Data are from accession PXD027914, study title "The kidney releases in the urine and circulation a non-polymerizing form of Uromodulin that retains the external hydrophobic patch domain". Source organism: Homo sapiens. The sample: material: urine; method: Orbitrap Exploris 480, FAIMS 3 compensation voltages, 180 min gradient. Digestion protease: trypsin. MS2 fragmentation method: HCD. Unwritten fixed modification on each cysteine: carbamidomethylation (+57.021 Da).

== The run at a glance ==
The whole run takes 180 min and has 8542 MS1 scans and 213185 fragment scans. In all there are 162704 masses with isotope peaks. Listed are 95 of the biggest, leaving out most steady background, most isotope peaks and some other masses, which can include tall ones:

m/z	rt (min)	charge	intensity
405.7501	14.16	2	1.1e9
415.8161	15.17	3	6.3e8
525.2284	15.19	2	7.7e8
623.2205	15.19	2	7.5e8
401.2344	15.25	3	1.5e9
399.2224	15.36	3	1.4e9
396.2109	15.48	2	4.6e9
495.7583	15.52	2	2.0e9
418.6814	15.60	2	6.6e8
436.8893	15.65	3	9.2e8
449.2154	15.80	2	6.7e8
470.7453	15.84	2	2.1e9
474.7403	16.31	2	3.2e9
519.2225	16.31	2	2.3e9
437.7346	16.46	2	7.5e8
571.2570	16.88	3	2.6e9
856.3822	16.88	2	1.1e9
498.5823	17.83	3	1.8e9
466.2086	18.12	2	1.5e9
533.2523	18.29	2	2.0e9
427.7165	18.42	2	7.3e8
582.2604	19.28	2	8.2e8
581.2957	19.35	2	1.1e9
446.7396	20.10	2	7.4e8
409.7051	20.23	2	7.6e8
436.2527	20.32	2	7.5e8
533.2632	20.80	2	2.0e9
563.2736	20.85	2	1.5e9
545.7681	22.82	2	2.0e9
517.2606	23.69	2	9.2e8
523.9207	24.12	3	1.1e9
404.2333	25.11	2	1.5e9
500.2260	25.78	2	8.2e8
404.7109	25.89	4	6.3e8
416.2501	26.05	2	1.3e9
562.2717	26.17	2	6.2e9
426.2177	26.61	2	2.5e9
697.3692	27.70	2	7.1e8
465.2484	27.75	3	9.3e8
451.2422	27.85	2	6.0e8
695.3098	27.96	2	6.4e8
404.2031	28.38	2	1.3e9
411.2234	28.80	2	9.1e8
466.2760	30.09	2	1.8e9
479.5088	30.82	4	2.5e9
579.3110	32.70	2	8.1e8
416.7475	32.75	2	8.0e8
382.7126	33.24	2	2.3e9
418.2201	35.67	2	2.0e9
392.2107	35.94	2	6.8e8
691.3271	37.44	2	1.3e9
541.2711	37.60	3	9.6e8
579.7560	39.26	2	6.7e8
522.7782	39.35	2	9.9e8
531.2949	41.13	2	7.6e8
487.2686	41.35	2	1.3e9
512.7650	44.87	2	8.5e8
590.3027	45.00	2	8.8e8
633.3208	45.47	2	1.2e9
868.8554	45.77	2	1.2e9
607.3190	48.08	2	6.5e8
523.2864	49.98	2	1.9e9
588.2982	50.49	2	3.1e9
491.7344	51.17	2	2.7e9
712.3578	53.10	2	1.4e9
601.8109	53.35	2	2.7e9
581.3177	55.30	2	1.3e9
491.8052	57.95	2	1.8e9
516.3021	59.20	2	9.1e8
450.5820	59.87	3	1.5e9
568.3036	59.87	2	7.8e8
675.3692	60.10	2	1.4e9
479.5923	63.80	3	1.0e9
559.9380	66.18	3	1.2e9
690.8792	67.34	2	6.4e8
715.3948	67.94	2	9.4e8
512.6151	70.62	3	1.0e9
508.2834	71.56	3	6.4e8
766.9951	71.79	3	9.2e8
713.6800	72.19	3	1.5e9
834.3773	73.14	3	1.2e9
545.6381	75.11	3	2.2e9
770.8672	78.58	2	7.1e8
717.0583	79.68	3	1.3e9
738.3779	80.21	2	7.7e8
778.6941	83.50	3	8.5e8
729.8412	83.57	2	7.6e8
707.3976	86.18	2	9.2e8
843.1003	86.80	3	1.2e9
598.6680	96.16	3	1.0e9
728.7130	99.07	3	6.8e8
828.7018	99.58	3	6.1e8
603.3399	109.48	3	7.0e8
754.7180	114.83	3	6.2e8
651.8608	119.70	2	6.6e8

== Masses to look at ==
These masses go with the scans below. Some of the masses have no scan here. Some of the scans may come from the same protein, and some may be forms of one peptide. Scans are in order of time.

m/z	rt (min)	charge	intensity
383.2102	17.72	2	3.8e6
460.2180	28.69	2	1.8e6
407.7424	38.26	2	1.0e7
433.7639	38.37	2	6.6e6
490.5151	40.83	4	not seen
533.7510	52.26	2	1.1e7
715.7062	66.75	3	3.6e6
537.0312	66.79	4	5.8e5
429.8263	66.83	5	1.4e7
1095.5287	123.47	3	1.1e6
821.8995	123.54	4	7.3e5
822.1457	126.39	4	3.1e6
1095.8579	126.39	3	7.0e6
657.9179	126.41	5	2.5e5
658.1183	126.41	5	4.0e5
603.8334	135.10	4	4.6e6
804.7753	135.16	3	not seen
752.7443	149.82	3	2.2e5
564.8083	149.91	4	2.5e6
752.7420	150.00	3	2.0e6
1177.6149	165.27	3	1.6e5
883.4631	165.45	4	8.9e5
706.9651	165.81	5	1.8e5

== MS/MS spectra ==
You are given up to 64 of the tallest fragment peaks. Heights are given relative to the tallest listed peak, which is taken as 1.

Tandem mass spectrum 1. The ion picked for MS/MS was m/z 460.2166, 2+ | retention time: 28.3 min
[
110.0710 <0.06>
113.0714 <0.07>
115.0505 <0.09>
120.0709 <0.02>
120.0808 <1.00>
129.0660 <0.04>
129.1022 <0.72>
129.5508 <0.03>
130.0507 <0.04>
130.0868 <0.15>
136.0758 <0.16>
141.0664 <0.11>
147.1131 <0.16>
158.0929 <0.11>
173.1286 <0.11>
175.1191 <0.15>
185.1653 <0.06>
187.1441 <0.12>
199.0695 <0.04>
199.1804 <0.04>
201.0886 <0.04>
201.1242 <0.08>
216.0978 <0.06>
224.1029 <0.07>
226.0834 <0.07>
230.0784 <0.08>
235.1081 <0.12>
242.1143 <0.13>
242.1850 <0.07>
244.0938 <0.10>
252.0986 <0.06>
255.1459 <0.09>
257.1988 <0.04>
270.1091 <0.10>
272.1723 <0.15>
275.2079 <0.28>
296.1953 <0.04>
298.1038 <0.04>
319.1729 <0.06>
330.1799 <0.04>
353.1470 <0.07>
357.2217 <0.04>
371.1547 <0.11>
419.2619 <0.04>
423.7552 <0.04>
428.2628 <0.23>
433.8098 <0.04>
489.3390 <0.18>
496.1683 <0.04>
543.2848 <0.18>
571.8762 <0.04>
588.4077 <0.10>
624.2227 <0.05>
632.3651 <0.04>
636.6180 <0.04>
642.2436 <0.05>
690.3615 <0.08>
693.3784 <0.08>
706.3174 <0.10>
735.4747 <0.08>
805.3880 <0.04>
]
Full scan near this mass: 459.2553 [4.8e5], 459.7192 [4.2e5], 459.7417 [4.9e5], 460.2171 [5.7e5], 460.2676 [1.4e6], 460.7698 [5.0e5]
Annotated peaks: 175.1191 -> y1 +R | 272.1723 -> y2 +P | 428.2628 -> y4 +GV | 543.2848 -> y5 +D | 690.3615 -> y6 +F | 805.3880 -> y7 +D | 115.0505 -> b2 +GG | 230.0784 -> b3 +D | 158.0929 -> y1-NH3 | 255.1459 -> y2-NH3 | 120.0808 -> immonium F
Suggested sequence: GGDFDGVPR
Chance of being right: 99%
From: Dipeptidase 1 (DPEP1, P16444)

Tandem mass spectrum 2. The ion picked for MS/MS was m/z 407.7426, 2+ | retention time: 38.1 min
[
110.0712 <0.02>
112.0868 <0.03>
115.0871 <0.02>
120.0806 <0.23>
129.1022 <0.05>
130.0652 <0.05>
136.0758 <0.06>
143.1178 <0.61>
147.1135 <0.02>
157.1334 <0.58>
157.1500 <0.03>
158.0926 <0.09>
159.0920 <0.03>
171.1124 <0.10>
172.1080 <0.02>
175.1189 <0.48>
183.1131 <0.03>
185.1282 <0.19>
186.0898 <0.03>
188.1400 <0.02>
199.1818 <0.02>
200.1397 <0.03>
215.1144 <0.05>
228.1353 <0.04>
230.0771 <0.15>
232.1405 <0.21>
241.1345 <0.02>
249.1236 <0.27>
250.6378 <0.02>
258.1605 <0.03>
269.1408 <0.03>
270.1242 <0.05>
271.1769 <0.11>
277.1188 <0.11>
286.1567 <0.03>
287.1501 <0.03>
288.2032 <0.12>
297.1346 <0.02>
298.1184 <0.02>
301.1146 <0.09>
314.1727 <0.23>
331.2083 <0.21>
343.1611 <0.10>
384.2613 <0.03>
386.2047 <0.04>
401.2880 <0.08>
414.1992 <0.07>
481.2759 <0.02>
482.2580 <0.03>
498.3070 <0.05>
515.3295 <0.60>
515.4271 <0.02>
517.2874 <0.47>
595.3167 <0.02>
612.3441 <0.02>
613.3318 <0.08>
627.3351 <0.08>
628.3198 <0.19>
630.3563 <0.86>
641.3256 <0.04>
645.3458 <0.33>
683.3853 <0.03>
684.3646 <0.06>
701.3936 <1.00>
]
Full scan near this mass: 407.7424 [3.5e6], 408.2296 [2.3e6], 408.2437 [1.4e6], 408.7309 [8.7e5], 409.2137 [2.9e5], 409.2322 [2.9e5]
Annotated peaks: 175.1189 -> y1 +R | 288.2032 -> y2 +L | 401.2880 -> y3 +L | 515.3295 -> y4 +N | 630.3563 -> y5 +D | 701.3936 -> y6 +A | 185.1282 -> b2 +LA | 414.1992 -> b4 +DN | 158.0926 -> y1-NH3 | 271.1769 -> y2-NH3 | 384.2613 -> y3-NH3 | 498.3070 -> y4-NH3 | 612.3441 -> y5-H2O | 613.3318 -> y5-NH3 | 683.3853 -> y6-H2O | 684.3646 -> y6-NH3 | 157.1334 -> a2 | 386.2047 -> a4 | 200.1397 -> int(NL-CO) | 228.1353 -> int(NL) | 230.0771 -> int(DN) | 301.1146 -> int(ADN) | 343.1611 -> int(DNL) | 112.0868 -> immonium R-NH3
Suggested sequence: LADNLLR
Chance of being right: 99%
From: Dipeptidase 1 (DPEP1, P16444)

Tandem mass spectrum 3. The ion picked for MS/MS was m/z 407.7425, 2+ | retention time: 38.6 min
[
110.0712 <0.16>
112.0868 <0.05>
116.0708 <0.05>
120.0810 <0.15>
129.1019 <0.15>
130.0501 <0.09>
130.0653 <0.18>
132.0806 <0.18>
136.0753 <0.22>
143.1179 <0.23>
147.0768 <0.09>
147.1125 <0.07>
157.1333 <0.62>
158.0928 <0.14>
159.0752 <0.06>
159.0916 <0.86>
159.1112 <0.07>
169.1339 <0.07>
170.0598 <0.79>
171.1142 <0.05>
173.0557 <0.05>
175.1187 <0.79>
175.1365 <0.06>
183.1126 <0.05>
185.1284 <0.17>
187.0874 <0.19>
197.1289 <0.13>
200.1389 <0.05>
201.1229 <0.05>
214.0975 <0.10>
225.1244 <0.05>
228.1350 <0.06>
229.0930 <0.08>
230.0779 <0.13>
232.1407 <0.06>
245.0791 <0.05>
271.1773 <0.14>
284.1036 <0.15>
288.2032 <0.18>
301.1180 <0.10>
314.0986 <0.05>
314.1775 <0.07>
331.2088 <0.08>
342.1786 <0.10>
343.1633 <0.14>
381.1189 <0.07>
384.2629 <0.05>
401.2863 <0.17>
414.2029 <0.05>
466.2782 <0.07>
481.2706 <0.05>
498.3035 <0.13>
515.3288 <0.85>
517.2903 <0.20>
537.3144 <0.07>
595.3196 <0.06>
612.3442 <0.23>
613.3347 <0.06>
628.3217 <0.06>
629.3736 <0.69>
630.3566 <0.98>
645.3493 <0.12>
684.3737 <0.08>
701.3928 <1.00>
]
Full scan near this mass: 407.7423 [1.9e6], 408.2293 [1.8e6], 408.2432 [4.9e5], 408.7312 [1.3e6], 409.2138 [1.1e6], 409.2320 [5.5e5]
Same precursor as scan 2. The peaks in common include scan 2's b2, y1, y2, y3, y4, y5 and y6.
Annotated peaks: 175.1187 -> y1 +R | 288.2032 -> y2 +L | 401.2863 -> y3 +L | 515.3288 -> y4 +N | 630.3566 -> y5 +D | 701.3928 -> y6 +A | 185.1284 -> b2 +LA | 158.0928 -> y1-NH3 | 271.1773 -> y2-NH3 | 384.2629 -> y3-NH3 | 498.3035 -> y4-NH3 | 612.3442 -> y5-H2O | 613.3347 -> y5-NH3 | 684.3737 -> y6-NH3 | 157.1333 -> a2 | 200.1389 -> int(NL-CO) | 228.1350 -> int(NL) | 230.0779 -> int(DN) | 343.1633 -> int(DNL) | 112.0868 -> immonium R-NH3
Suggested sequence: LADNLLR
Chance of being right: 99%
From: Dipeptidase 1 (DPEP1, P16444)

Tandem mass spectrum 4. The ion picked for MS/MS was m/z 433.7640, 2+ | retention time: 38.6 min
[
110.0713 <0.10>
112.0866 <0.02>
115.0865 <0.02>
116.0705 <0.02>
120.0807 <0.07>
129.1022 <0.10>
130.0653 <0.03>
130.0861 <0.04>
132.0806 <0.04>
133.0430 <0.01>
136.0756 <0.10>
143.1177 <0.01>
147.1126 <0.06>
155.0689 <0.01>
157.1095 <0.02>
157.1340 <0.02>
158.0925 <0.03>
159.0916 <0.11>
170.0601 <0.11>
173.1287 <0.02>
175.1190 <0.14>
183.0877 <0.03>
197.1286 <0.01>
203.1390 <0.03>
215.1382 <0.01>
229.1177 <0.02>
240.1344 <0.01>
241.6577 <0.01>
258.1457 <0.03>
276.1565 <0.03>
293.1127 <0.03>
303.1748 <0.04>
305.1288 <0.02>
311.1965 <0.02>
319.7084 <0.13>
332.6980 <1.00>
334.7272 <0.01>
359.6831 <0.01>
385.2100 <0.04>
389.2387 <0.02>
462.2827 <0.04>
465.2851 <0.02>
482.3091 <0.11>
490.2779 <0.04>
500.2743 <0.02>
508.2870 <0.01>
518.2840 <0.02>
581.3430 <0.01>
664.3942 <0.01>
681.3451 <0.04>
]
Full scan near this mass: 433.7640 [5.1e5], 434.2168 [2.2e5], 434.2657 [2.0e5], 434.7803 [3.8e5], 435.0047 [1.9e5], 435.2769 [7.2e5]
Annotated peaks: nothing assigned
Suggested sequence: no confident match

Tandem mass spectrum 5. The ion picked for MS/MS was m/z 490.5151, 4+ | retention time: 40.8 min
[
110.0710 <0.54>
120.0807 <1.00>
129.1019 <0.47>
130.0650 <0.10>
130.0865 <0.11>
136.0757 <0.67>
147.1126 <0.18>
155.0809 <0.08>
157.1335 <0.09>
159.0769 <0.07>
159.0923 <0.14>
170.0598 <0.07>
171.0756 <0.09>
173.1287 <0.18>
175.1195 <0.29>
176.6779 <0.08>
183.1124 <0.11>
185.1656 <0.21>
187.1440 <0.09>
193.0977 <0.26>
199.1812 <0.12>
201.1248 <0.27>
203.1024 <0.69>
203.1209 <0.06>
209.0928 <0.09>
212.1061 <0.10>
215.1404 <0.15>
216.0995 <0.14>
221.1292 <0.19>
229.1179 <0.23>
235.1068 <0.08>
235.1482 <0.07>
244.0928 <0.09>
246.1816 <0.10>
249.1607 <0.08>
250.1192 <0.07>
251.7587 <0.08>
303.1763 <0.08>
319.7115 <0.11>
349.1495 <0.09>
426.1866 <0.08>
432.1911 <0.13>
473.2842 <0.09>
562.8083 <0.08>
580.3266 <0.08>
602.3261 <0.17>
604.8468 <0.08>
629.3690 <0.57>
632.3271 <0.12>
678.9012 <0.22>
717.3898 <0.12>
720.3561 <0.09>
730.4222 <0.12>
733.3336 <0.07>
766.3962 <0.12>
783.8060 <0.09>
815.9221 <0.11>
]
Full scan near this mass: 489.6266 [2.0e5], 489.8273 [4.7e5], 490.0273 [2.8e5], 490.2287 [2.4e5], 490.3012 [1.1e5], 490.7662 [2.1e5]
Annotated peaks: 175.1195 -> y1 +R | 303.1763 -> y3 +GA | 473.2842 -> y5 +VA | 602.3261 -> y6 +E | 730.4222 -> y7 +K | 604.8468 -> y11(2+) | 766.3962 -> y14(2+) +ADH | 815.9221 -> y15(2+) +V | 201.1248 -> b2 +LS | 183.1124 -> b2-H2O | 173.1287 -> a2 | 110.0710 -> immonium H
Suggested sequence: LSQVADHLDHIKEVAGAR
Chance of being right: 99%
From: Dipeptidase 1 (DPEP1, P16444)

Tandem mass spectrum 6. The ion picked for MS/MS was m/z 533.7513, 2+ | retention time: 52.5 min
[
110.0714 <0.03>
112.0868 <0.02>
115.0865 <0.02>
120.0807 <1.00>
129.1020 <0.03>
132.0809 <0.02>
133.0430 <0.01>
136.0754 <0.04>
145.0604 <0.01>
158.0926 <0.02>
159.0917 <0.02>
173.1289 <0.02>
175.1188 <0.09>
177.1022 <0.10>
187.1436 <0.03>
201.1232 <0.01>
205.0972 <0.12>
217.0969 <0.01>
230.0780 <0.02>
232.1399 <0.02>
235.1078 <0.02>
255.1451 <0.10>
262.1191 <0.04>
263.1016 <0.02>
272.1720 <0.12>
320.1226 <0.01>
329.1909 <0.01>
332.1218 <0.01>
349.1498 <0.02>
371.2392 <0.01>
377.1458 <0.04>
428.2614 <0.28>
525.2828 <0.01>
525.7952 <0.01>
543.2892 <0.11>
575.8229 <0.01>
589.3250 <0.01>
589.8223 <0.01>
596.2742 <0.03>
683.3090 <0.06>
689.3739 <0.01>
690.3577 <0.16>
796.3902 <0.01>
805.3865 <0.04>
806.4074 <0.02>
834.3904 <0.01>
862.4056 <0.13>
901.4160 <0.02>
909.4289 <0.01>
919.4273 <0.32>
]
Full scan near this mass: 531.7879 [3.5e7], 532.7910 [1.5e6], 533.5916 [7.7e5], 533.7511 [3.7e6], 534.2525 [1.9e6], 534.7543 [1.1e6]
Compared with scan 1, the neutral mass is about 147.07 Da heavier. Shared peaks include that scan's y1, y2, y4, y5, y6 and y7. Moved by the same mass: scan 1's b2 to 262.1191 (b3 here), b3 to 377.1458 (b4 here).
Annotated peaks: 175.1188 -> y1 +R | 272.1720 -> y2 +P | 371.2392 -> y3 +V | 428.2614 -> y4 +G | 543.2892 -> y5 +D | 690.3577 -> y6 +F | 805.3865 -> y7 +D | 862.4056 -> y8 +G | 919.4273 -> y9 +G | 205.0972 -> b2 +FG | 262.1191 -> b3 +G | 377.1458 -> b4 +D | 158.0926 -> y1-NH3 | 255.1451 -> y2-NH3 | 525.2828 -> y5-H2O | 901.4160 -> y9-H2O | 177.1022 -> a2 | 349.1498 -> a4 | 230.0780 -> int(GGD) | 235.1078 -> int(DF-CO) | 263.1016 -> int(DF) | 320.1226 -> int(GDF) | 112.0868 -> immonium R-NH3 | 120.0807 -> immonium F
Suggested sequence: FGGDFDGVPR
Chance of being right: 99%
From: Dipeptidase 1 (DPEP1, P16444)

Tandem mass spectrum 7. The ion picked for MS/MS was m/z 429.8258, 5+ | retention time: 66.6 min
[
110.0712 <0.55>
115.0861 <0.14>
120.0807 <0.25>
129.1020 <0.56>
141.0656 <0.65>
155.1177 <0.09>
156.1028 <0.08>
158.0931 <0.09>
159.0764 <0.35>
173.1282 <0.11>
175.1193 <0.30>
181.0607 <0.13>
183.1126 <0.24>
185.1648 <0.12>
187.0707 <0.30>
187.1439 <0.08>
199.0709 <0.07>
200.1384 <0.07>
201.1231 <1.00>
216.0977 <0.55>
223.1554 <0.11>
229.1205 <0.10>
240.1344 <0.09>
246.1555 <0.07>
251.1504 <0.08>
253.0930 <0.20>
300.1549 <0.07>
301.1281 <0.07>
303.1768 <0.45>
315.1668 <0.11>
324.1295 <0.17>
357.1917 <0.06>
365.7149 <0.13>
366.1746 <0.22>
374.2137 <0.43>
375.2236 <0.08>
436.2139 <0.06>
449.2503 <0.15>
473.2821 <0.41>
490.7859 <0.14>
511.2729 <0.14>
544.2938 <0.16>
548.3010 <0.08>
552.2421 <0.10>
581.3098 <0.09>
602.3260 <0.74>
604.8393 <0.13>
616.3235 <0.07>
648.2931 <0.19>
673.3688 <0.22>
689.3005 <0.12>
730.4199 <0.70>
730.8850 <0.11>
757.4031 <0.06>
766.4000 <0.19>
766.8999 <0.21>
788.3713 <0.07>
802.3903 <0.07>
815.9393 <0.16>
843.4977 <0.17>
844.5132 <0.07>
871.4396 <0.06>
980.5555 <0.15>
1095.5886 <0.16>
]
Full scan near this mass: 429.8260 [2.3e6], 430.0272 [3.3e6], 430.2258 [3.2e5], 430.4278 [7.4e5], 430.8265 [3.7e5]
Compared with scan 5, the neutral mass is about 186.06 Da heavier. Shared peaks include scan 5's y1, y3, y5, y6, y7, y11(2+), y14(2+) and y15(2+).
Annotated peaks: 175.1193 -> y1 +R | 246.1555 -> y2 +A | 303.1768 -> y3 +G | 374.2137 -> y4 +A | 473.2821 -> y5 +V | 602.3260 -> y6 +E | 730.4199 -> y7 +K | 365.7149 -> y7(2+) | 843.4977 -> y8 +I | 980.5555 -> y9 +H | 490.7859 -> y9(2+) | 1095.5886 -> y10 +D | 548.3010 -> y10(2+) | 604.8393 -> y11(2+) +L | 673.3688 -> y12(2+) +H | 449.2503 -> y12(3+) | 730.8850 -> y13(2+) +D | 766.4000 -> y14(2+) +A | 511.2729 -> y14(3+) | 815.9393 -> y15(2+) +V | 544.2938 -> y15(3+) | 187.0707 -> b2 +AN[+0.9840] | 300.1549 -> b3 +L | 158.0931 -> y1-NH3 | 357.1917 -> y4-NH3 | 757.4031 -> y14-H2O(2+) | 871.4396 -> y16-NH3(2+) | 159.0764 -> a2 | 173.1282 -> int(LS-CO) | 183.1126 -> int(LS-H2O) | 201.1231 -> int(LS) | 216.0977 -> int(SQ) | 223.1554 -> int(HL-CO) | 251.1504 -> int(HL) | 253.0930 -> int(DH) | 315.1668 -> int(SQV) | 324.1295 -> int(ADH) | 366.1746 -> int(DHL) | 110.0712 -> immonium H | 766.8999 -> y14(2+) isotope
Suggested sequence: AN[+0.9840]LSQVADHLDHIKEVAGAR
Chance of being right: 98%
From: Dipeptidase 1 (DPEP1, P16444)

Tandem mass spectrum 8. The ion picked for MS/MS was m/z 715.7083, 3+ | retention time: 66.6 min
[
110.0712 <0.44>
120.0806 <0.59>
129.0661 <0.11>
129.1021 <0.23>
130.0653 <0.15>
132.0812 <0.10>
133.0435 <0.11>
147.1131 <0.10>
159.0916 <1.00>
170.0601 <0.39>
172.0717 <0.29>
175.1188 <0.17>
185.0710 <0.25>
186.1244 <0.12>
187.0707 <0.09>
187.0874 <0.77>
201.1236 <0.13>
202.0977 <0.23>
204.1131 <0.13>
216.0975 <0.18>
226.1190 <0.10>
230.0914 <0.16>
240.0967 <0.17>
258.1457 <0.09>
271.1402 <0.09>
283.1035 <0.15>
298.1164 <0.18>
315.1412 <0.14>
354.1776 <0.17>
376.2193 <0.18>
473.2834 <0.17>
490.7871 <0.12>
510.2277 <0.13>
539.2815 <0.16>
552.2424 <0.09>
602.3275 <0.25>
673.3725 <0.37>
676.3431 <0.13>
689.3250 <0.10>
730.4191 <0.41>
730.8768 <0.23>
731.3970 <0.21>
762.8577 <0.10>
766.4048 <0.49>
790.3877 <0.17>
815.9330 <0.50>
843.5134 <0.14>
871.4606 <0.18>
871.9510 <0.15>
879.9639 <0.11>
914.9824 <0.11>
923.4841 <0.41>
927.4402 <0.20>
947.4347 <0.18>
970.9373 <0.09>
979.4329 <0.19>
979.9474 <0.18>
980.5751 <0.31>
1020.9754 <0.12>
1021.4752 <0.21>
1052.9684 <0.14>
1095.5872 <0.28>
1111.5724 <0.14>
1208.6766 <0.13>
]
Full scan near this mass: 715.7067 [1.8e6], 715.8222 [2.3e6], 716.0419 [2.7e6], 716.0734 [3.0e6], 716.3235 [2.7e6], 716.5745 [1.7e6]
The same neutral mass as scan 7, in a different charge state and at about the same time. Shared peaks include scan 7's y8, y9, y9(2+), y10, y12(2+), y13(2+), y14(2+) and y15(2+).
Annotated peaks: 175.1188 -> y1 +R | 473.2834 -> y5 | 602.3275 -> y6 +E | 730.4191 -> y7 +K | 843.5134 -> y8 +I | 980.5751 -> y9 +H | 490.7871 -> y9(2+) | 1095.5872 -> y10 +D | 1208.6766 -> y11 +L | 673.3725 -> y12(2+) +H | 730.8768 -> y13(2+) +D | 766.4048 -> y14(2+) +A | 815.9330 -> y15(2+) +V | 879.9639 -> y16(2+) +Q | 923.4841 -> y17(2+) +S | 187.0707 -> b2 +AN[+0.9840] | 871.4606 -> y16-NH3(2+) | 914.9824 -> y17-NH3(2+) | 110.0712 -> immonium H
Suggested sequence: AN[+0.9840]LSQVADHLDHIKEVAGAR
Chance of being right: 98%
From: Dipeptidase 1 (DPEP1, P16444)

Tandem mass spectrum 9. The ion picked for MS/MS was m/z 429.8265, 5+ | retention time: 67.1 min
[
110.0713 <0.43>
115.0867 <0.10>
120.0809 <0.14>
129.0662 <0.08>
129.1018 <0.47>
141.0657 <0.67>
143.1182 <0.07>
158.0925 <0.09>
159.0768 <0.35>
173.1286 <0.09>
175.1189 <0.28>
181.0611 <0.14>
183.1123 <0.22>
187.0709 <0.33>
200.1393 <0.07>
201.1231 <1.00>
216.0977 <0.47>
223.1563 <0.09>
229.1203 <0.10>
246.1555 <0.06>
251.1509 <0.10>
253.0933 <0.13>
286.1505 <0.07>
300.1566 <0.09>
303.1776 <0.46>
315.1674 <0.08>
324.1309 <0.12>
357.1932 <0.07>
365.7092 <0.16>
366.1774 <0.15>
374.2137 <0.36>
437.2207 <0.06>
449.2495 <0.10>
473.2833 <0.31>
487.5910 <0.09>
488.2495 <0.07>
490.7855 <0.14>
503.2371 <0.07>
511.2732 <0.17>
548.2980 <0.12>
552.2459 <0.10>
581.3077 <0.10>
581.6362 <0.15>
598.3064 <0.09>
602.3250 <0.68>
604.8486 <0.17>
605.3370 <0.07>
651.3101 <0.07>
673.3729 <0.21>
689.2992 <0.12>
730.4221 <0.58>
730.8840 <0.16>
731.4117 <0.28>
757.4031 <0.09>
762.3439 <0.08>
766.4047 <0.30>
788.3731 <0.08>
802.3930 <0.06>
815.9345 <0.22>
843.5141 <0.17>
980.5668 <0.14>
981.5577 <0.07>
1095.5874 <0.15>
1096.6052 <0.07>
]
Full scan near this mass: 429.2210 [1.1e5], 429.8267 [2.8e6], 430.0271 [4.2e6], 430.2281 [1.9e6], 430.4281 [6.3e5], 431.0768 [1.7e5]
The same precursor as scan 7. Shared peaks include that scan's y10(2+), y11(2+), y12(2+), y12(3+), y13(2+), y14(2+), y14(3+) and y15(2+).
Annotated peaks: 175.1189 -> y1 +R | 246.1555 -> y2 +A | 303.1776 -> y3 +G | 374.2137 -> y4 +A | 473.2833 -> y5 +V | 602.3250 -> y6 +E | 730.4221 -> y7 +K | 365.7092 -> y7(2+) | 843.5141 -> y8 +I | 980.5668 -> y9 +H | 490.7855 -> y9(2+) | 1095.5874 -> y10 +D | 548.2980 -> y10(2+) | 604.8486 -> y11(2+) +L | 673.3729 -> y12(2+) +H | 449.2495 -> y12(3+) | 730.8840 -> y13(2+) +D | 487.5910 -> y13(3+) | 766.4047 -> y14(2+) +A | 511.2732 -> y14(3+) | 815.9345 -> y15(2+) +V | 187.0709 -> b2 +AN[+0.9840] | 300.1566 -> b3 +L | 158.0925 -> y1-NH3 | 286.1505 -> y3-NH3 | 357.1932 -> y4-NH3 | 757.4031 -> y14-H2O(2+) | 159.0768 -> a2 | 129.0662 -> int(AG) | 173.1286 -> int(LS-CO) | 183.1123 -> int(LS-H2O) | 201.1231 -> int(LS) | 216.0977 -> int(SQ) | 223.1563 -> int(HL-CO) | 229.1203 -> int(N[+0.9840]L) | 251.1509 -> int(HL) | 253.0933 -> int(DH) | 315.1674 -> int(SQV) | 324.1309 -> int(ADH) | 366.1774 -> int(DHL) | 503.2371 -> int(HLDH) | 110.0713 -> immonium H
Suggested sequence: AN[+0.9840]LSQVADHLDHIKEVAGAR
Chance of being right: 98%
From: Dipeptidase 1 (DPEP1, P16444)

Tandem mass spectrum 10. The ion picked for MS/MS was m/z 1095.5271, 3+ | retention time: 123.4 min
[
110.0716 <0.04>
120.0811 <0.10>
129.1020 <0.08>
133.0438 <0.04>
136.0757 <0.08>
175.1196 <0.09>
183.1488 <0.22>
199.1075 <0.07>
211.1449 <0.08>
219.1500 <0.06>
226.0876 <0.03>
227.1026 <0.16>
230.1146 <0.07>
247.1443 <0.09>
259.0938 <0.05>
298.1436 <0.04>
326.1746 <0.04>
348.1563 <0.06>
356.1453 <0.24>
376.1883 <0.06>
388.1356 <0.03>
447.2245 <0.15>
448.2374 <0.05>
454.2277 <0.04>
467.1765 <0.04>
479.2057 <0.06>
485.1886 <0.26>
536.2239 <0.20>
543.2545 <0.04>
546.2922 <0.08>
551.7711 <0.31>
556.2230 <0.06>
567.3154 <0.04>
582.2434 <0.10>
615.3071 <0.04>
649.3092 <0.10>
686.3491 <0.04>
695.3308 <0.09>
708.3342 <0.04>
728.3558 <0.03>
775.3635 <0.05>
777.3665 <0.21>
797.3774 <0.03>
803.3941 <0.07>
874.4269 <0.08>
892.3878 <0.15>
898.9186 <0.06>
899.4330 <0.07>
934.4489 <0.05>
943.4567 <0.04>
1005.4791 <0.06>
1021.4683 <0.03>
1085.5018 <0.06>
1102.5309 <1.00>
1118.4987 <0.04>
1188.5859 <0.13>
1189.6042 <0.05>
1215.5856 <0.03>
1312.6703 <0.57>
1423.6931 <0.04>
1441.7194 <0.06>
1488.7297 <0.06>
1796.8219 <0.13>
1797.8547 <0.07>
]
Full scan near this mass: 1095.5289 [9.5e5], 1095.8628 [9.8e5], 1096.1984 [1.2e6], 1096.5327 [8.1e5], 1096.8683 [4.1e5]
Annotated peaks: 175.1196 -> y1 +R | 479.2057 -> y4 +GSC | 536.2239 -> y5 +G | 649.3092 -> y6 +L | 777.3665 -> y7 +Q | 892.3878 -> y8 +D | 1005.4791 -> y9 +L | 1102.5309 -> y10 +P | 551.7711 -> y10(2+) | 1312.6703 -> y12 +PI | 1441.7194 -> y13 +E | 898.9186 -> y16(2+) +PEE | 934.4489 -> y17(2+) +A | 247.1443 -> b2 +VF | 376.1883 -> b3 +E | 447.2245 -> b4 +A | 546.2922 -> b5 +V | 803.3941 -> b7 +EQ | 874.4269 -> b8 +A | 1188.5859 -> b11 +SNL | 1488.7297 -> b14 +TQA | 1085.5018 -> y10-NH3 | 543.2545 -> y10-NH3(2+) | 1423.6931 -> y13-H2O | 943.4567 -> b9-H2O | 219.1500 -> a2 | 183.1488 -> int(PI-CO) | 199.1075 -> int(PE-CO) | 211.1449 -> int(PI) | 227.1026 -> int(PE) | 230.1146 -> int(TQ) | 259.0938 -> int(EE) | 348.1563 -> int(FEA) | 356.1453 -> int(PEE) | 388.1356 -> int(EEE) | 454.2277 -> int(PLDQ) | 485.1886 -> int(PEEE) | 567.3154 -> int(PLDQL) | 582.2434 -> int(PEEEP) | 120.0811 -> immonium F | 133.0438 -> immonium C(cam)
Suggested sequence: VFEAVEQASNLTQAPEEEPIPLDQLGGSCR
Chance of being right: 99%
From: Dipeptidase 1 (DPEP1, P16444)

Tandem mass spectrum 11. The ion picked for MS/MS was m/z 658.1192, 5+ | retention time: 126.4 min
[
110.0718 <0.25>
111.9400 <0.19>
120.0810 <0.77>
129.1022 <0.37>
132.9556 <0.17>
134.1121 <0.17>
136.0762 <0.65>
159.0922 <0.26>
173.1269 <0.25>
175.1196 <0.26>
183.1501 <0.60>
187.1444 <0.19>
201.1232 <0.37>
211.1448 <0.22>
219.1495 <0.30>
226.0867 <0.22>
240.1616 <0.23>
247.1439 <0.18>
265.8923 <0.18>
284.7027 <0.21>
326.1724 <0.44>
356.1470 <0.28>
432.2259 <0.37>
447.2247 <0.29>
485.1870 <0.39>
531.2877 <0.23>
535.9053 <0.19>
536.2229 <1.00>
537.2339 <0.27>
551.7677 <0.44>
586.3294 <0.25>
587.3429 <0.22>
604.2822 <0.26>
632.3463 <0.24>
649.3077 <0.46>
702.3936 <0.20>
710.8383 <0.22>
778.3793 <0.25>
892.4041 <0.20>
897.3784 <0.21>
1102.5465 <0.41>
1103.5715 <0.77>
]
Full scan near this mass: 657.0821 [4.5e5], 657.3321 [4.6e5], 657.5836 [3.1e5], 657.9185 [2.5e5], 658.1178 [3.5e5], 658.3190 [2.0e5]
Annotated peaks: 175.1196 -> y1 +R | 536.2229 -> y5 | 649.3077 -> y6 +L | 892.4041 -> y8 +DQ | 1102.5465 -> y10 +PL | 551.7677 -> y10(2+) | 247.1439 -> b2 +VF | 447.2247 -> b4 +EA | 219.1495 -> a2 | 326.1724 -> int(PLD) | 356.1470 -> int(PEE) | 485.1870 -> int(PEEE) | 120.0810 -> immonium F
Suggested sequence: VFEAVEQASN[+0.9840]LTQAPEEEPIPLDQLGGSCR via the M+1 peak
Chance of being right: 30%
Not ruled out: VFEAVEQASNLTQ[+0.9840]APEEEPIPLDQLGGSCR via the M+1 peak (prob. 10%); VFEAVEQ[+0.9840]ASNLTQAPEEEPIPLDQLGGSCR via the M+1 peak (prob. 10%); VFEAVEQASNLTQAPEEEPIPLDQLGGSCR via the M+2 peak (prob. 10%)
The extra dalton could be deamidation or an isotope peak.
From: Dipeptidase 1 (DPEP1, P16444), if the peptide is right

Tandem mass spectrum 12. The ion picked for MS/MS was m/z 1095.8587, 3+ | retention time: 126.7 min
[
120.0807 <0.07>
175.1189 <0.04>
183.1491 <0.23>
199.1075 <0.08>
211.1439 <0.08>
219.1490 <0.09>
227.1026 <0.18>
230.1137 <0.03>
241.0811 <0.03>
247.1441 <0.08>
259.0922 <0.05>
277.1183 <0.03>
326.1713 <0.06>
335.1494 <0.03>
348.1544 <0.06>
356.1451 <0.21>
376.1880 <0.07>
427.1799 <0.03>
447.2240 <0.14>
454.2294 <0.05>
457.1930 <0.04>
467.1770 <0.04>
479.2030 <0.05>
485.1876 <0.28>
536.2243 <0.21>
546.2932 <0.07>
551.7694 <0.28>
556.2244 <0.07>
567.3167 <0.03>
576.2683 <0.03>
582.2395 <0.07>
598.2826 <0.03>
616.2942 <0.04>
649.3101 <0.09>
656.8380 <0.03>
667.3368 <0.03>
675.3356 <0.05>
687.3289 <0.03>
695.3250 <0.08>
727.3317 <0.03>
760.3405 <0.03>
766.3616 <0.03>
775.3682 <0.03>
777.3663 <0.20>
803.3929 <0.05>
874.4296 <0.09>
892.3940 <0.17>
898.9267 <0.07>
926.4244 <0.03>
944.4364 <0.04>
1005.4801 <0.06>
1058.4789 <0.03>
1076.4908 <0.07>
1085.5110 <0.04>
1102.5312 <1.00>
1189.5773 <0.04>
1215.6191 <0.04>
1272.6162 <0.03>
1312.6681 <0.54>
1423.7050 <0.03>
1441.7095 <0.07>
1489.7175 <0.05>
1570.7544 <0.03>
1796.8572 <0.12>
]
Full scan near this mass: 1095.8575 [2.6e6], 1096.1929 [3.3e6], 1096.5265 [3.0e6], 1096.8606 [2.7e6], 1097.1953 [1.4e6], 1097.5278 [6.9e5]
Compared with scan 10, this peptide measures about 0.99 Da heavier. Shared peaks include scan 10's y7, y8, y9, y10, y10(2+), y12, y13 and y16(2+). Shifted by that mass: scan 10's b11 to 1189.5773, b14 to 1489.7175.
Annotated peaks: 175.1189 -> y1 +R | 335.1494 -> y2 +C | 479.2030 -> y4 +GS | 536.2243 -> y5 +G | 649.3101 -> y6 +L | 777.3663 -> y7 +Q | 892.3940 -> y8 +D | 1005.4801 -> y9 +L | 1102.5312 -> y10 +P | 551.7694 -> y10(2+) | 1215.6191 -> y11 +I | 1312.6681 -> y12 +P | 656.8380 -> y12(2+) | 1441.7095 -> y13 +E | 1570.7544 -> y14 +E | 1796.8572 -> y16 +PE | 898.9267 -> y16(2+) | 247.1441 -> b2 +VF | 376.1880 -> b3 +E | 447.2240 -> b4 +A | 546.2932 -> b5 +V | 675.3356 -> b6 +E | 803.3929 -> b7 +Q | 874.4296 -> b8 +A | 1076.4908 -> b10 +SN[+0.9840] | 1189.5773 -> b11 +L | 1489.7175 -> b14 +TQA | 760.3405 -> y7-NH3 | 1085.5110 -> y10-NH3 | 1423.7050 -> y13-H2O | 944.4364 -> b9-NH3 | 1058.4789 -> b10-H2O | 1272.6162 -> b12-H2O | 219.1490 -> a2 | 183.1491 -> int(PI-CO) | 199.1075 -> int(PE-CO) | 211.1439 -> int(PI) | 227.1026 -> int(PE) | 230.1137 -> int(TQ) | 241.0811 -> int(EE-H2O) | 259.0922 -> int(EE) | 277.1183 -> int(FE) | 326.1713 -> int(PLD) | 348.1544 -> int(FEA) | 356.1451 -> int(PEE) | 427.1799 -> int(APEE) | 454.2294 -> int(PLDQ) | 485.1876 -> int(PEEE) | 567.3167 -> int(PLDQL) | 582.2395 -> int(PEEEP) | 695.3250 -> int(PEEEPI) | 120.0807 -> immonium F
Suggested sequence: VFEAVEQASN[+0.9840]LTQAPEEEPIPLDQLGGSCR
Chance of being right: 95%
From: Dipeptidase 1 (DPEP1, P16444)

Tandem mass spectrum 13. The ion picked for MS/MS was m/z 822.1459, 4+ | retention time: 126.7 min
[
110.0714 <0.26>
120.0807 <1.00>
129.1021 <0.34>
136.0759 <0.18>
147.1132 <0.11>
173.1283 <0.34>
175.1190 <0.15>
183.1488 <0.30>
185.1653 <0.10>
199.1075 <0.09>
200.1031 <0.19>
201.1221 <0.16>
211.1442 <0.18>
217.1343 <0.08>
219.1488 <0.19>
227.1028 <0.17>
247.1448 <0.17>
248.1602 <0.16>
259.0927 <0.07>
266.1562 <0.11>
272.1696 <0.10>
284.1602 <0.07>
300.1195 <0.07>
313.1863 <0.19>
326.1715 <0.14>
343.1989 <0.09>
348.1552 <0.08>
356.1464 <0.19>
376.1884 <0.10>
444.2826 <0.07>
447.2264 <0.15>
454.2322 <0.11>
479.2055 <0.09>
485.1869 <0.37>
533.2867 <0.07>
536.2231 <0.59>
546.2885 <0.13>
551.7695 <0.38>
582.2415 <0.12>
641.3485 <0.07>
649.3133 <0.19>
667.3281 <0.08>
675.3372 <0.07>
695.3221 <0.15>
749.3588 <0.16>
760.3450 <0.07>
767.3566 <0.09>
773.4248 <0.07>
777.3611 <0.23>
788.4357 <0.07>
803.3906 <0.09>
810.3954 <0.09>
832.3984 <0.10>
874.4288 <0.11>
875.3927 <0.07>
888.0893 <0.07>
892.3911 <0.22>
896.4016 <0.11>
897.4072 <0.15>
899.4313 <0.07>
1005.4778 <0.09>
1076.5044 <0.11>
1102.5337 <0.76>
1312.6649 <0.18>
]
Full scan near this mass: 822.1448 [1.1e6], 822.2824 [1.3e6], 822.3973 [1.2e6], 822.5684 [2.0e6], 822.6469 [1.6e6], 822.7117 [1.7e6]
The same neutral mass as scan 12, at another charge and at about the same time. Shared peaks include scan 12's y5, y6, y7, y8, y9, y10, y10(2+) and y12.
Annotated peaks: 175.1190 -> y1 +R | 479.2055 -> y4 +GSC | 536.2231 -> y5 +G | 649.3133 -> y6 +L | 777.3611 -> y7 +Q | 892.3911 -> y8 +D | 1005.4778 -> y9 +L | 1102.5337 -> y10 +P | 551.7695 -> y10(2+) | 1312.6649 -> y12 +PI | 247.1448 -> b2 +VF | 376.1884 -> b3 +E | 447.2264 -> b4 +A | 546.2885 -> b5 +V | 675.3372 -> b6 +E | 803.3906 -> b7 +Q | 874.4288 -> b8 +A | 1076.5044 -> b10 +SN[+0.9840] | 760.3450 -> y7-NH3 | 219.1488 -> a2 | 183.1488 -> int(PI-CO) | 199.1075 -> int(PE-CO) | 200.1031 -> int(QA) | 211.1442 -> int(PI) | 227.1028 -> int(PE) | 259.0927 -> int(EE) | 326.1715 -> int(PLD) | 343.1989 -> int(LTQ) | 348.1552 -> int(FEA) | 356.1464 -> int(PEE) | 454.2322 -> int(PLDQ) | 485.1869 -> int(PEEE) | 582.2415 -> int(PEEEP) | 695.3221 -> int(PEEEPI) | 120.0807 -> immonium F
Suggested sequence: VFEAVEQASN[+0.9840]LTQAPEEEPIPLDQLGGSCR
Chance of being right: 75%
Not ruled out: VFEAVEQASNLTQ[+0.9840]APEEEPIPLDQLGGSCR (prob. 10%)
Too few site-determining ions to place the modification firmly.
From: Dipeptidase 1 (DPEP1, P16444)

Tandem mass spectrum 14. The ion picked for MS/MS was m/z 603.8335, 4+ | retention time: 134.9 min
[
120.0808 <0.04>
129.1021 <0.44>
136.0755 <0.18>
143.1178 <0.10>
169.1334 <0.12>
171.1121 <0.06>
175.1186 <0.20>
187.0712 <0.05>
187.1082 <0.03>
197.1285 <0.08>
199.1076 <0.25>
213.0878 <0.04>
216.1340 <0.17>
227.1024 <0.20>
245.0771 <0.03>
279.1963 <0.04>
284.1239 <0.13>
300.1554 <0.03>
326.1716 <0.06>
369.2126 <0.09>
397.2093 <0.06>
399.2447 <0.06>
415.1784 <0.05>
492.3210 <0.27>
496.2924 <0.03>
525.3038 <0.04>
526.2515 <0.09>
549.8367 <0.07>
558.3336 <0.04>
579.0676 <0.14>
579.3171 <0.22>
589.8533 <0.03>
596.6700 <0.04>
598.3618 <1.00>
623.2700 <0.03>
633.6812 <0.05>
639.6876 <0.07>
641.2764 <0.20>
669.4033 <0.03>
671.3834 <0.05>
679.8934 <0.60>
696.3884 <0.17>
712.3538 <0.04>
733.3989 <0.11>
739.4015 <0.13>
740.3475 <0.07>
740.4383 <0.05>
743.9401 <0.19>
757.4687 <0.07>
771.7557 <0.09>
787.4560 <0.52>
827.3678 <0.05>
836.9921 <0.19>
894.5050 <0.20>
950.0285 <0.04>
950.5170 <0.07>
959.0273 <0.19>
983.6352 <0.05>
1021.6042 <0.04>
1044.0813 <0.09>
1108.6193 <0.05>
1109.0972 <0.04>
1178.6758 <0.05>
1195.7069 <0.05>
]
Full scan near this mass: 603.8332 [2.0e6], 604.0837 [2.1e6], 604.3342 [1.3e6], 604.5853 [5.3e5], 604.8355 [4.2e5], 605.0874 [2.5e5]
Annotated peaks: 175.1186 -> y1 +R | 279.1963 -> y4(2+) +LLR | 757.4687 -> y6 +AE | 983.6352 -> y8 +LI | 492.3210 -> y8(2+) | 549.8367 -> y9(2+) +D | 1195.7069 -> y10 +P | 598.3618 -> y10(2+) | 399.2447 -> y10(3+) | 679.8934 -> y11(2+) +Y | 743.9401 -> y12(2+) +K | 496.2924 -> y12(3+) | 787.4560 -> y13(2+) +S | 525.3038 -> y13(3+) | 836.9921 -> y14(2+) +V | 558.3336 -> y14(3+) | 894.5050 -> y15(2+) +D | 596.6700 -> y15(3+) | 959.0273 -> y16(2+) +E | 639.6876 -> y16(3+) | 1044.0813 -> y18(2+) +GL | 696.3884 -> y18(3+) | 739.4015 -> y19(3+) +E | 771.7557 -> y20(3+) +P | 579.0676 -> y20(4+) | 197.1285 -> b2 +VP | 326.1716 -> b3 +E | 740.3475 -> b7 | 669.4033 -> y5-NH3 | 740.4383 -> y6-NH3 | 589.8533 -> y10-NH3(2+) | 671.3834 -> y11-NH3(2+) | 950.0285 -> y16-H2O(2+) | 950.5170 -> y16-NH3(2+) | 169.1334 -> a2 | 712.3538 -> a7 | 143.1178 -> int(GL-CO) | 171.1121 -> int(GL) | 187.0712 -> int(EG) | 187.1082 -> int(VS) | 199.1076 -> int(PE-CO) | 213.0878 -> int(PD) | 216.1340 -> int(SK) | 227.1024 -> int(PE) | 245.0771 -> int(ED) | 284.1239 -> int(PEG) | 300.1554 -> int(EGL) | 397.2093 -> int(PEGL) | 526.2515 -> int(PEGLE) | 641.2764 -> int(PEGLED) | 136.0755 -> immonium Y | 579.3171 -> y20(4+) isotope
Suggested sequence: VPEGLEDVSKYPDLIAELLRR
Chance of being right: 99%
From: Dipeptidase 1 (DPEP1, P16444)

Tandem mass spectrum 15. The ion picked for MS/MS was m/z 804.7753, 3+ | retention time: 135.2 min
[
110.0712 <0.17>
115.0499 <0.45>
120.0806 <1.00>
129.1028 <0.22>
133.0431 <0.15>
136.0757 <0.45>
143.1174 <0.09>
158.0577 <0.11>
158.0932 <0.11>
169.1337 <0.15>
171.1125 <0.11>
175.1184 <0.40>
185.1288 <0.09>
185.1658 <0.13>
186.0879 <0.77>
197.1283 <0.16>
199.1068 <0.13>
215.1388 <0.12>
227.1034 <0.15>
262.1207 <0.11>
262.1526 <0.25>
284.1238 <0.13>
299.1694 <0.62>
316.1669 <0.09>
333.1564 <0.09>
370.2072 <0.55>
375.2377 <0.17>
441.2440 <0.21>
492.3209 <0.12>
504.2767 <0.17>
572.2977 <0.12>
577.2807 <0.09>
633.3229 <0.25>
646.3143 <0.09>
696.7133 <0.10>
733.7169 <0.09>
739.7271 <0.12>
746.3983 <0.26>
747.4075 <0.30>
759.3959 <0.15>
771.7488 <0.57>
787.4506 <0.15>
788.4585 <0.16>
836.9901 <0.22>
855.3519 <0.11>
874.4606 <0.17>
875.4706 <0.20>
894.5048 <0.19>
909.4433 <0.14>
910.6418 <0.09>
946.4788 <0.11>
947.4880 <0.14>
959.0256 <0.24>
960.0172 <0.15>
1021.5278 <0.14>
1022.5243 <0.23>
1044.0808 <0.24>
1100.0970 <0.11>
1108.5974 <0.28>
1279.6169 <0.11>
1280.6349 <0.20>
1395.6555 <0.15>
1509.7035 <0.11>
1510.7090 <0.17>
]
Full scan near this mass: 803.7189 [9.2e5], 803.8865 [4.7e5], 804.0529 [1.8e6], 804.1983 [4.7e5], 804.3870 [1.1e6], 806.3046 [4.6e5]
Same neutral mass as scan 14, at another charge and at about the same time. Recurring here: that scan's y1, y8(2+), y13(2+), y14(2+), y15(2+), y16(2+), y18(2+) and y20(3+).
Annotated peaks: 175.1184 -> y1 +R | 492.3209 -> y8(2+) | 787.4506 -> y13(2+) | 836.9901 -> y14(2+) +V | 894.5048 -> y15(2+) +D | 959.0256 -> y16(2+) +E | 1044.0808 -> y18(2+) +GL | 1108.5974 -> y19(2+) +E | 771.7488 -> y20(3+) +P | 197.1283 -> b2 +VP | 158.0932 -> y1-NH3 | 169.1337 -> a2 | 284.1238 -> int(PEG) | 136.0757 -> immonium Y
Suggested sequence: VPEGLEDVSKYPDLIAELLRR
Chance of being right: 90%
From: Dipeptidase 1 (DPEP1, P16444)

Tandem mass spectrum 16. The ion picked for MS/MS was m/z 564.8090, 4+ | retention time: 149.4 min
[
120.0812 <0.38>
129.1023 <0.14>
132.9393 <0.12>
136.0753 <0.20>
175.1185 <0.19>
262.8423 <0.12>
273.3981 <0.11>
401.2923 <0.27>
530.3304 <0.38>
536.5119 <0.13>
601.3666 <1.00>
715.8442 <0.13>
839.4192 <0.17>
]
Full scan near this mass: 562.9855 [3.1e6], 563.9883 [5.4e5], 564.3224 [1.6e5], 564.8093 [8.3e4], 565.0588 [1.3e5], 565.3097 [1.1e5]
Annotated peaks: 175.1185 -> y1 +R | 401.2923 -> y3 +LL | 530.3304 -> y4 +E | 601.3666 -> y5 +A | 839.4192 -> b8 | 136.0753 -> immonium Y
Suggested sequence: VPEGLEDVSKYPDLIAELLR
Chance of being right: 90%
From: Dipeptidase 1 (DPEP1, P16444)

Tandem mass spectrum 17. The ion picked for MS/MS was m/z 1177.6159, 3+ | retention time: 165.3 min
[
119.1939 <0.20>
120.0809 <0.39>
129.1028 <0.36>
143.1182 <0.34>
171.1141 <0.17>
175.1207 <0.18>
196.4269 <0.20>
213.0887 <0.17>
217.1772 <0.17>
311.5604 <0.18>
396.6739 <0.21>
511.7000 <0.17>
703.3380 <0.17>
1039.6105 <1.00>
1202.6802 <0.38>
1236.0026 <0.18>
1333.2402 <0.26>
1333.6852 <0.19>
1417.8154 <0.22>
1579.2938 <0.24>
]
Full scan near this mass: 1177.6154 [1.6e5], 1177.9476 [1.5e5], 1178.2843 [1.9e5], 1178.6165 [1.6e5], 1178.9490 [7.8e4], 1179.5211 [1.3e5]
Annotated peaks: 175.1207 -> y1 +R | 1039.6105 -> y9 | 1202.6802 -> y10 +Y | 1417.8154 -> y12 +SK | 1333.2402 -> y24(2+) | 171.1141 -> b2 +AV | 143.1182 -> a2 | 213.0887 -> int(PD) | 120.0809 -> immonium F
Suggested sequence: AVGFGGDFDGVPRVPEGLEDVSKYPDLIAELLR
Chance of being right: 60%
From: Dipeptidase 1 (DPEP1, P16444), if the peptide is right

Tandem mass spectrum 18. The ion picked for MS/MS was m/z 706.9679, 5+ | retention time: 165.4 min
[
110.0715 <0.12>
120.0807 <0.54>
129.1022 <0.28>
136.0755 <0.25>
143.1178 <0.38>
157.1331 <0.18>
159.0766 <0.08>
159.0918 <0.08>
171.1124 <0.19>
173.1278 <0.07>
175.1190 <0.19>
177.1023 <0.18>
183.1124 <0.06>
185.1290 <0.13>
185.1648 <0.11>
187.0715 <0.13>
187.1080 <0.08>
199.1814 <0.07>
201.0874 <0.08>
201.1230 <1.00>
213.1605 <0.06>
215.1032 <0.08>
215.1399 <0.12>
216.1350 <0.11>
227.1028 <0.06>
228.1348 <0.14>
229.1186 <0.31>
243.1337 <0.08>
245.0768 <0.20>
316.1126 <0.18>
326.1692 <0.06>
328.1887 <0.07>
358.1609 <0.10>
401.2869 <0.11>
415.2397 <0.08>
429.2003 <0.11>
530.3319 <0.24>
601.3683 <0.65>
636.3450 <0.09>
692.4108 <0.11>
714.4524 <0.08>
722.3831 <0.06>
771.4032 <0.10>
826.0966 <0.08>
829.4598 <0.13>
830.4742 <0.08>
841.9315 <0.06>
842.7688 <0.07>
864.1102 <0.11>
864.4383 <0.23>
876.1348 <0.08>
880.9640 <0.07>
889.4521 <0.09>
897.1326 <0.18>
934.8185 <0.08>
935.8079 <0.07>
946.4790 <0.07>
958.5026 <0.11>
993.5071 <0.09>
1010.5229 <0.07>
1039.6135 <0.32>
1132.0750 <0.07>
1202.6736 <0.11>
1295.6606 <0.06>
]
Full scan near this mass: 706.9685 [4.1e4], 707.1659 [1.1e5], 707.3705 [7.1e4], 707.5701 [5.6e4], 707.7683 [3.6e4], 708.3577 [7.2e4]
Compared with scan 16, the neutral mass is about 1274.60 Da heavier. Shared peaks include scan 16's y1, y3, y4 and y5.
Annotated peaks: 175.1190 -> y1 +R | 401.2869 -> y3 +LL | 530.3319 -> y4 +E | 601.3683 -> y5 +A | 714.4524 -> y6 +I | 1039.6135 -> y9 +PDL | 1202.6736 -> y10 +Y | 880.9640 -> y15(2+) | 171.1124 -> b2 +AV | 228.1348 -> b3 +G | 143.1178 -> a2 | 326.1692 -> int(VPE) | 358.1609 -> int(LED) | 429.2003 -> int(EGLE) | 636.3450 -> int(PRVPEG) | 120.0807 -> immonium F | 136.0755 -> immonium Y
Suggested sequence: AVGFGGDFDGVPRVPEGLEDVSKYPDLIAELLR
Chance of being right: 90%
From: Dipeptidase 1 (DPEP1, P16444)

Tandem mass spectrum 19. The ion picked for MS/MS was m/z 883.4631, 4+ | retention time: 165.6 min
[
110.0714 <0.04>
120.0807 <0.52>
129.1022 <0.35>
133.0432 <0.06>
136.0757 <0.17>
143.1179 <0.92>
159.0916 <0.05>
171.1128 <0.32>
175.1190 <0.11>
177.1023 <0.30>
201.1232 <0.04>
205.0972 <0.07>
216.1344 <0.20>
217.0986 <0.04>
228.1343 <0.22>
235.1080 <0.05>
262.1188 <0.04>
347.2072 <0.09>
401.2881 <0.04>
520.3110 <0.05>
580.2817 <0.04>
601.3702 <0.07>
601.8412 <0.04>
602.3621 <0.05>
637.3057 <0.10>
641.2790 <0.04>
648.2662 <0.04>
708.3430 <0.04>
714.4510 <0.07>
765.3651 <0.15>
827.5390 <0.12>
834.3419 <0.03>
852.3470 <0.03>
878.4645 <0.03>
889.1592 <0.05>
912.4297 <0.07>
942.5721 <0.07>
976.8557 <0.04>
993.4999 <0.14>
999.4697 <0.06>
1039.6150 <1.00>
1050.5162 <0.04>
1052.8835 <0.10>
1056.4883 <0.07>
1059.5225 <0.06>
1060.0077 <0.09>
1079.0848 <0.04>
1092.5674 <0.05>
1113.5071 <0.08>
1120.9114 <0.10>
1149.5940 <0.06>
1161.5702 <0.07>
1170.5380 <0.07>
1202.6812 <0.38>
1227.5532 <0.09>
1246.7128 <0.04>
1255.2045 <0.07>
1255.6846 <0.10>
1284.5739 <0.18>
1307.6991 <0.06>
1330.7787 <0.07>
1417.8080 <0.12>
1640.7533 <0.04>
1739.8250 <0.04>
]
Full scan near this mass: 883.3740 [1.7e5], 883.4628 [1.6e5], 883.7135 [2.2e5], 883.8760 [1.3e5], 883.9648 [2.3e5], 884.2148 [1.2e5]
The same neutral mass as scan 18, at another charge and at about the same time. The peaks in common include scan 18's b2, b3, y1, y3, y5, y6, y9 and y10.
Annotated peaks: 175.1190 -> y1 +R | 401.2881 -> y3 +LL | 601.3702 -> y5 +AE | 714.4510 -> y6 +I | 827.5390 -> y7 +L | 942.5721 -> y8 +D | 1039.6150 -> y9 +P | 520.3110 -> y9(2+) | 1202.6812 -> y10 +Y | 601.8412 -> y10(2+) | 1330.7787 -> y11 +K | 1417.8080 -> y12 +S | 1079.0848 -> y19(2+) | 1255.2045 -> y22(2+) +PRV | 889.1592 -> y24(3+) +GV | 1052.8835 -> y29(3+) | 1120.9114 -> y31(3+) +GF | 171.1128 -> b2 +AV | 228.1343 -> b3 +G | 1640.7533 -> b17-NH3 | 999.4697 -> b20-NH3(2+) | 143.1179 -> a2 | 177.1023 -> int(GF-CO) | 205.0972 -> int(GF) | 216.1344 -> int(SK) | 262.1188 -> int(GFG) | 641.2790 -> int(PEGLED) | 120.0807 -> immonium F | 136.0757 -> immonium Y
Suggested sequence: AVGFGGDFDGVPRVPEGLEDVSKYPDLIAELLR
Chance of being right: 99%
From: Dipeptidase 1 (DPEP1, P16444)
Probable second peptide in the scan: FSSCGGGGGSFGAGGGFGSR, charge 2, m/z 883.37; its peaks: 235.1080 -> b2 | 580.2817 -> y6 | 637.3057 -> y7 | 708.3430 -> y8 | 765.3651 -> y9 | 912.4297 -> y10 | 1056.4883 -> y12 | 1113.5071 -> y13 | 1170.5380 -> y14 | 1227.5532 -> y15 | 1284.5739 -> y16

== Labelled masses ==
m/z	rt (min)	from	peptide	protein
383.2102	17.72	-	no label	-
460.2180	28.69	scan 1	GGDFDGVPR	DPEP1
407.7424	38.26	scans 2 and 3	LADNLLR	DPEP1
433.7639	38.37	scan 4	no label	-
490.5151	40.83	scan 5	LSQVADHLDHIKEVAGAR	DPEP1
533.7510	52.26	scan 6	FGGDFDGVPR	DPEP1
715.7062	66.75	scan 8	AN[+0.9840]LSQVADHLDHIKEVAGAR	DPEP1
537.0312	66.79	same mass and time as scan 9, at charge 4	AN[+0.9840]LSQVADHLDHIKEVAGAR	DPEP1
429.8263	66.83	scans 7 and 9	AN[+0.9840]LSQVADHLDHIKEVAGAR	DPEP1
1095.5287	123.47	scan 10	VFEAVEQASNLTQAPEEEPIPLDQLGGSCR	DPEP1
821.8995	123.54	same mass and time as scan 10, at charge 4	VFEAVEQASNLTQAPEEEPIPLDQLGGSCR	DPEP1
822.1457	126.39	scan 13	VFEAVEQASN[+0.9840]LTQAPEEEPIPLDQLGGSCR (site uncertain)	DPEP1
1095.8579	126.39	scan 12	VFEAVEQASN[+0.9840]LTQAPEEEPIPLDQLGGSCR	DPEP1
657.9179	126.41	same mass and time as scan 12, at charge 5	VFEAVEQASN[+0.9840]LTQAPEEEPIPLDQLGGSCR	DPEP1
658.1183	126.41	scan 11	VFEAVEQASN[+0.9840]LTQAPEEEPIPLDQLGGSCR via the M+1 peak (only a guess)	DPEP1, if the peptide is right
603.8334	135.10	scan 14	VPEGLEDVSKYPDLIAELLRR	DPEP1
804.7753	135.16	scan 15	VPEGLEDVSKYPDLIAELLRR	DPEP1
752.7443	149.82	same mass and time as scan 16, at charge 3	VPEGLEDVSKYPDLIAELLR	DPEP1
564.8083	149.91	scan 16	VPEGLEDVSKYPDLIAELLR	DPEP1
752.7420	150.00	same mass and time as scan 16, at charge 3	VPEGLEDVSKYPDLIAELLR	DPEP1
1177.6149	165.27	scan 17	AVGFGGDFDGVPRVPEGLEDVSKYPDLIAELLR (uncertain)	DPEP1, if the peptide is right
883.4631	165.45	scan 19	AVGFGGDFDGVPRVPEGLEDVSKYPDLIAELLR	DPEP1
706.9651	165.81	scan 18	AVGFGGDFDGVPRVPEGLEDVSKYPDLIAELLR	DPEP1

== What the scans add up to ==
- Scans 1, 2, 3, 5, 6, 7, 8, 9, 10, 12, 13, 14, 15, 16, 18 and 19: 9 peptides of Dipeptidase 1 (DPEP1, P16444). These scans cover residues 278-331 and 342-378 of its 411 residues. Scans 11 and 17 may belong here too.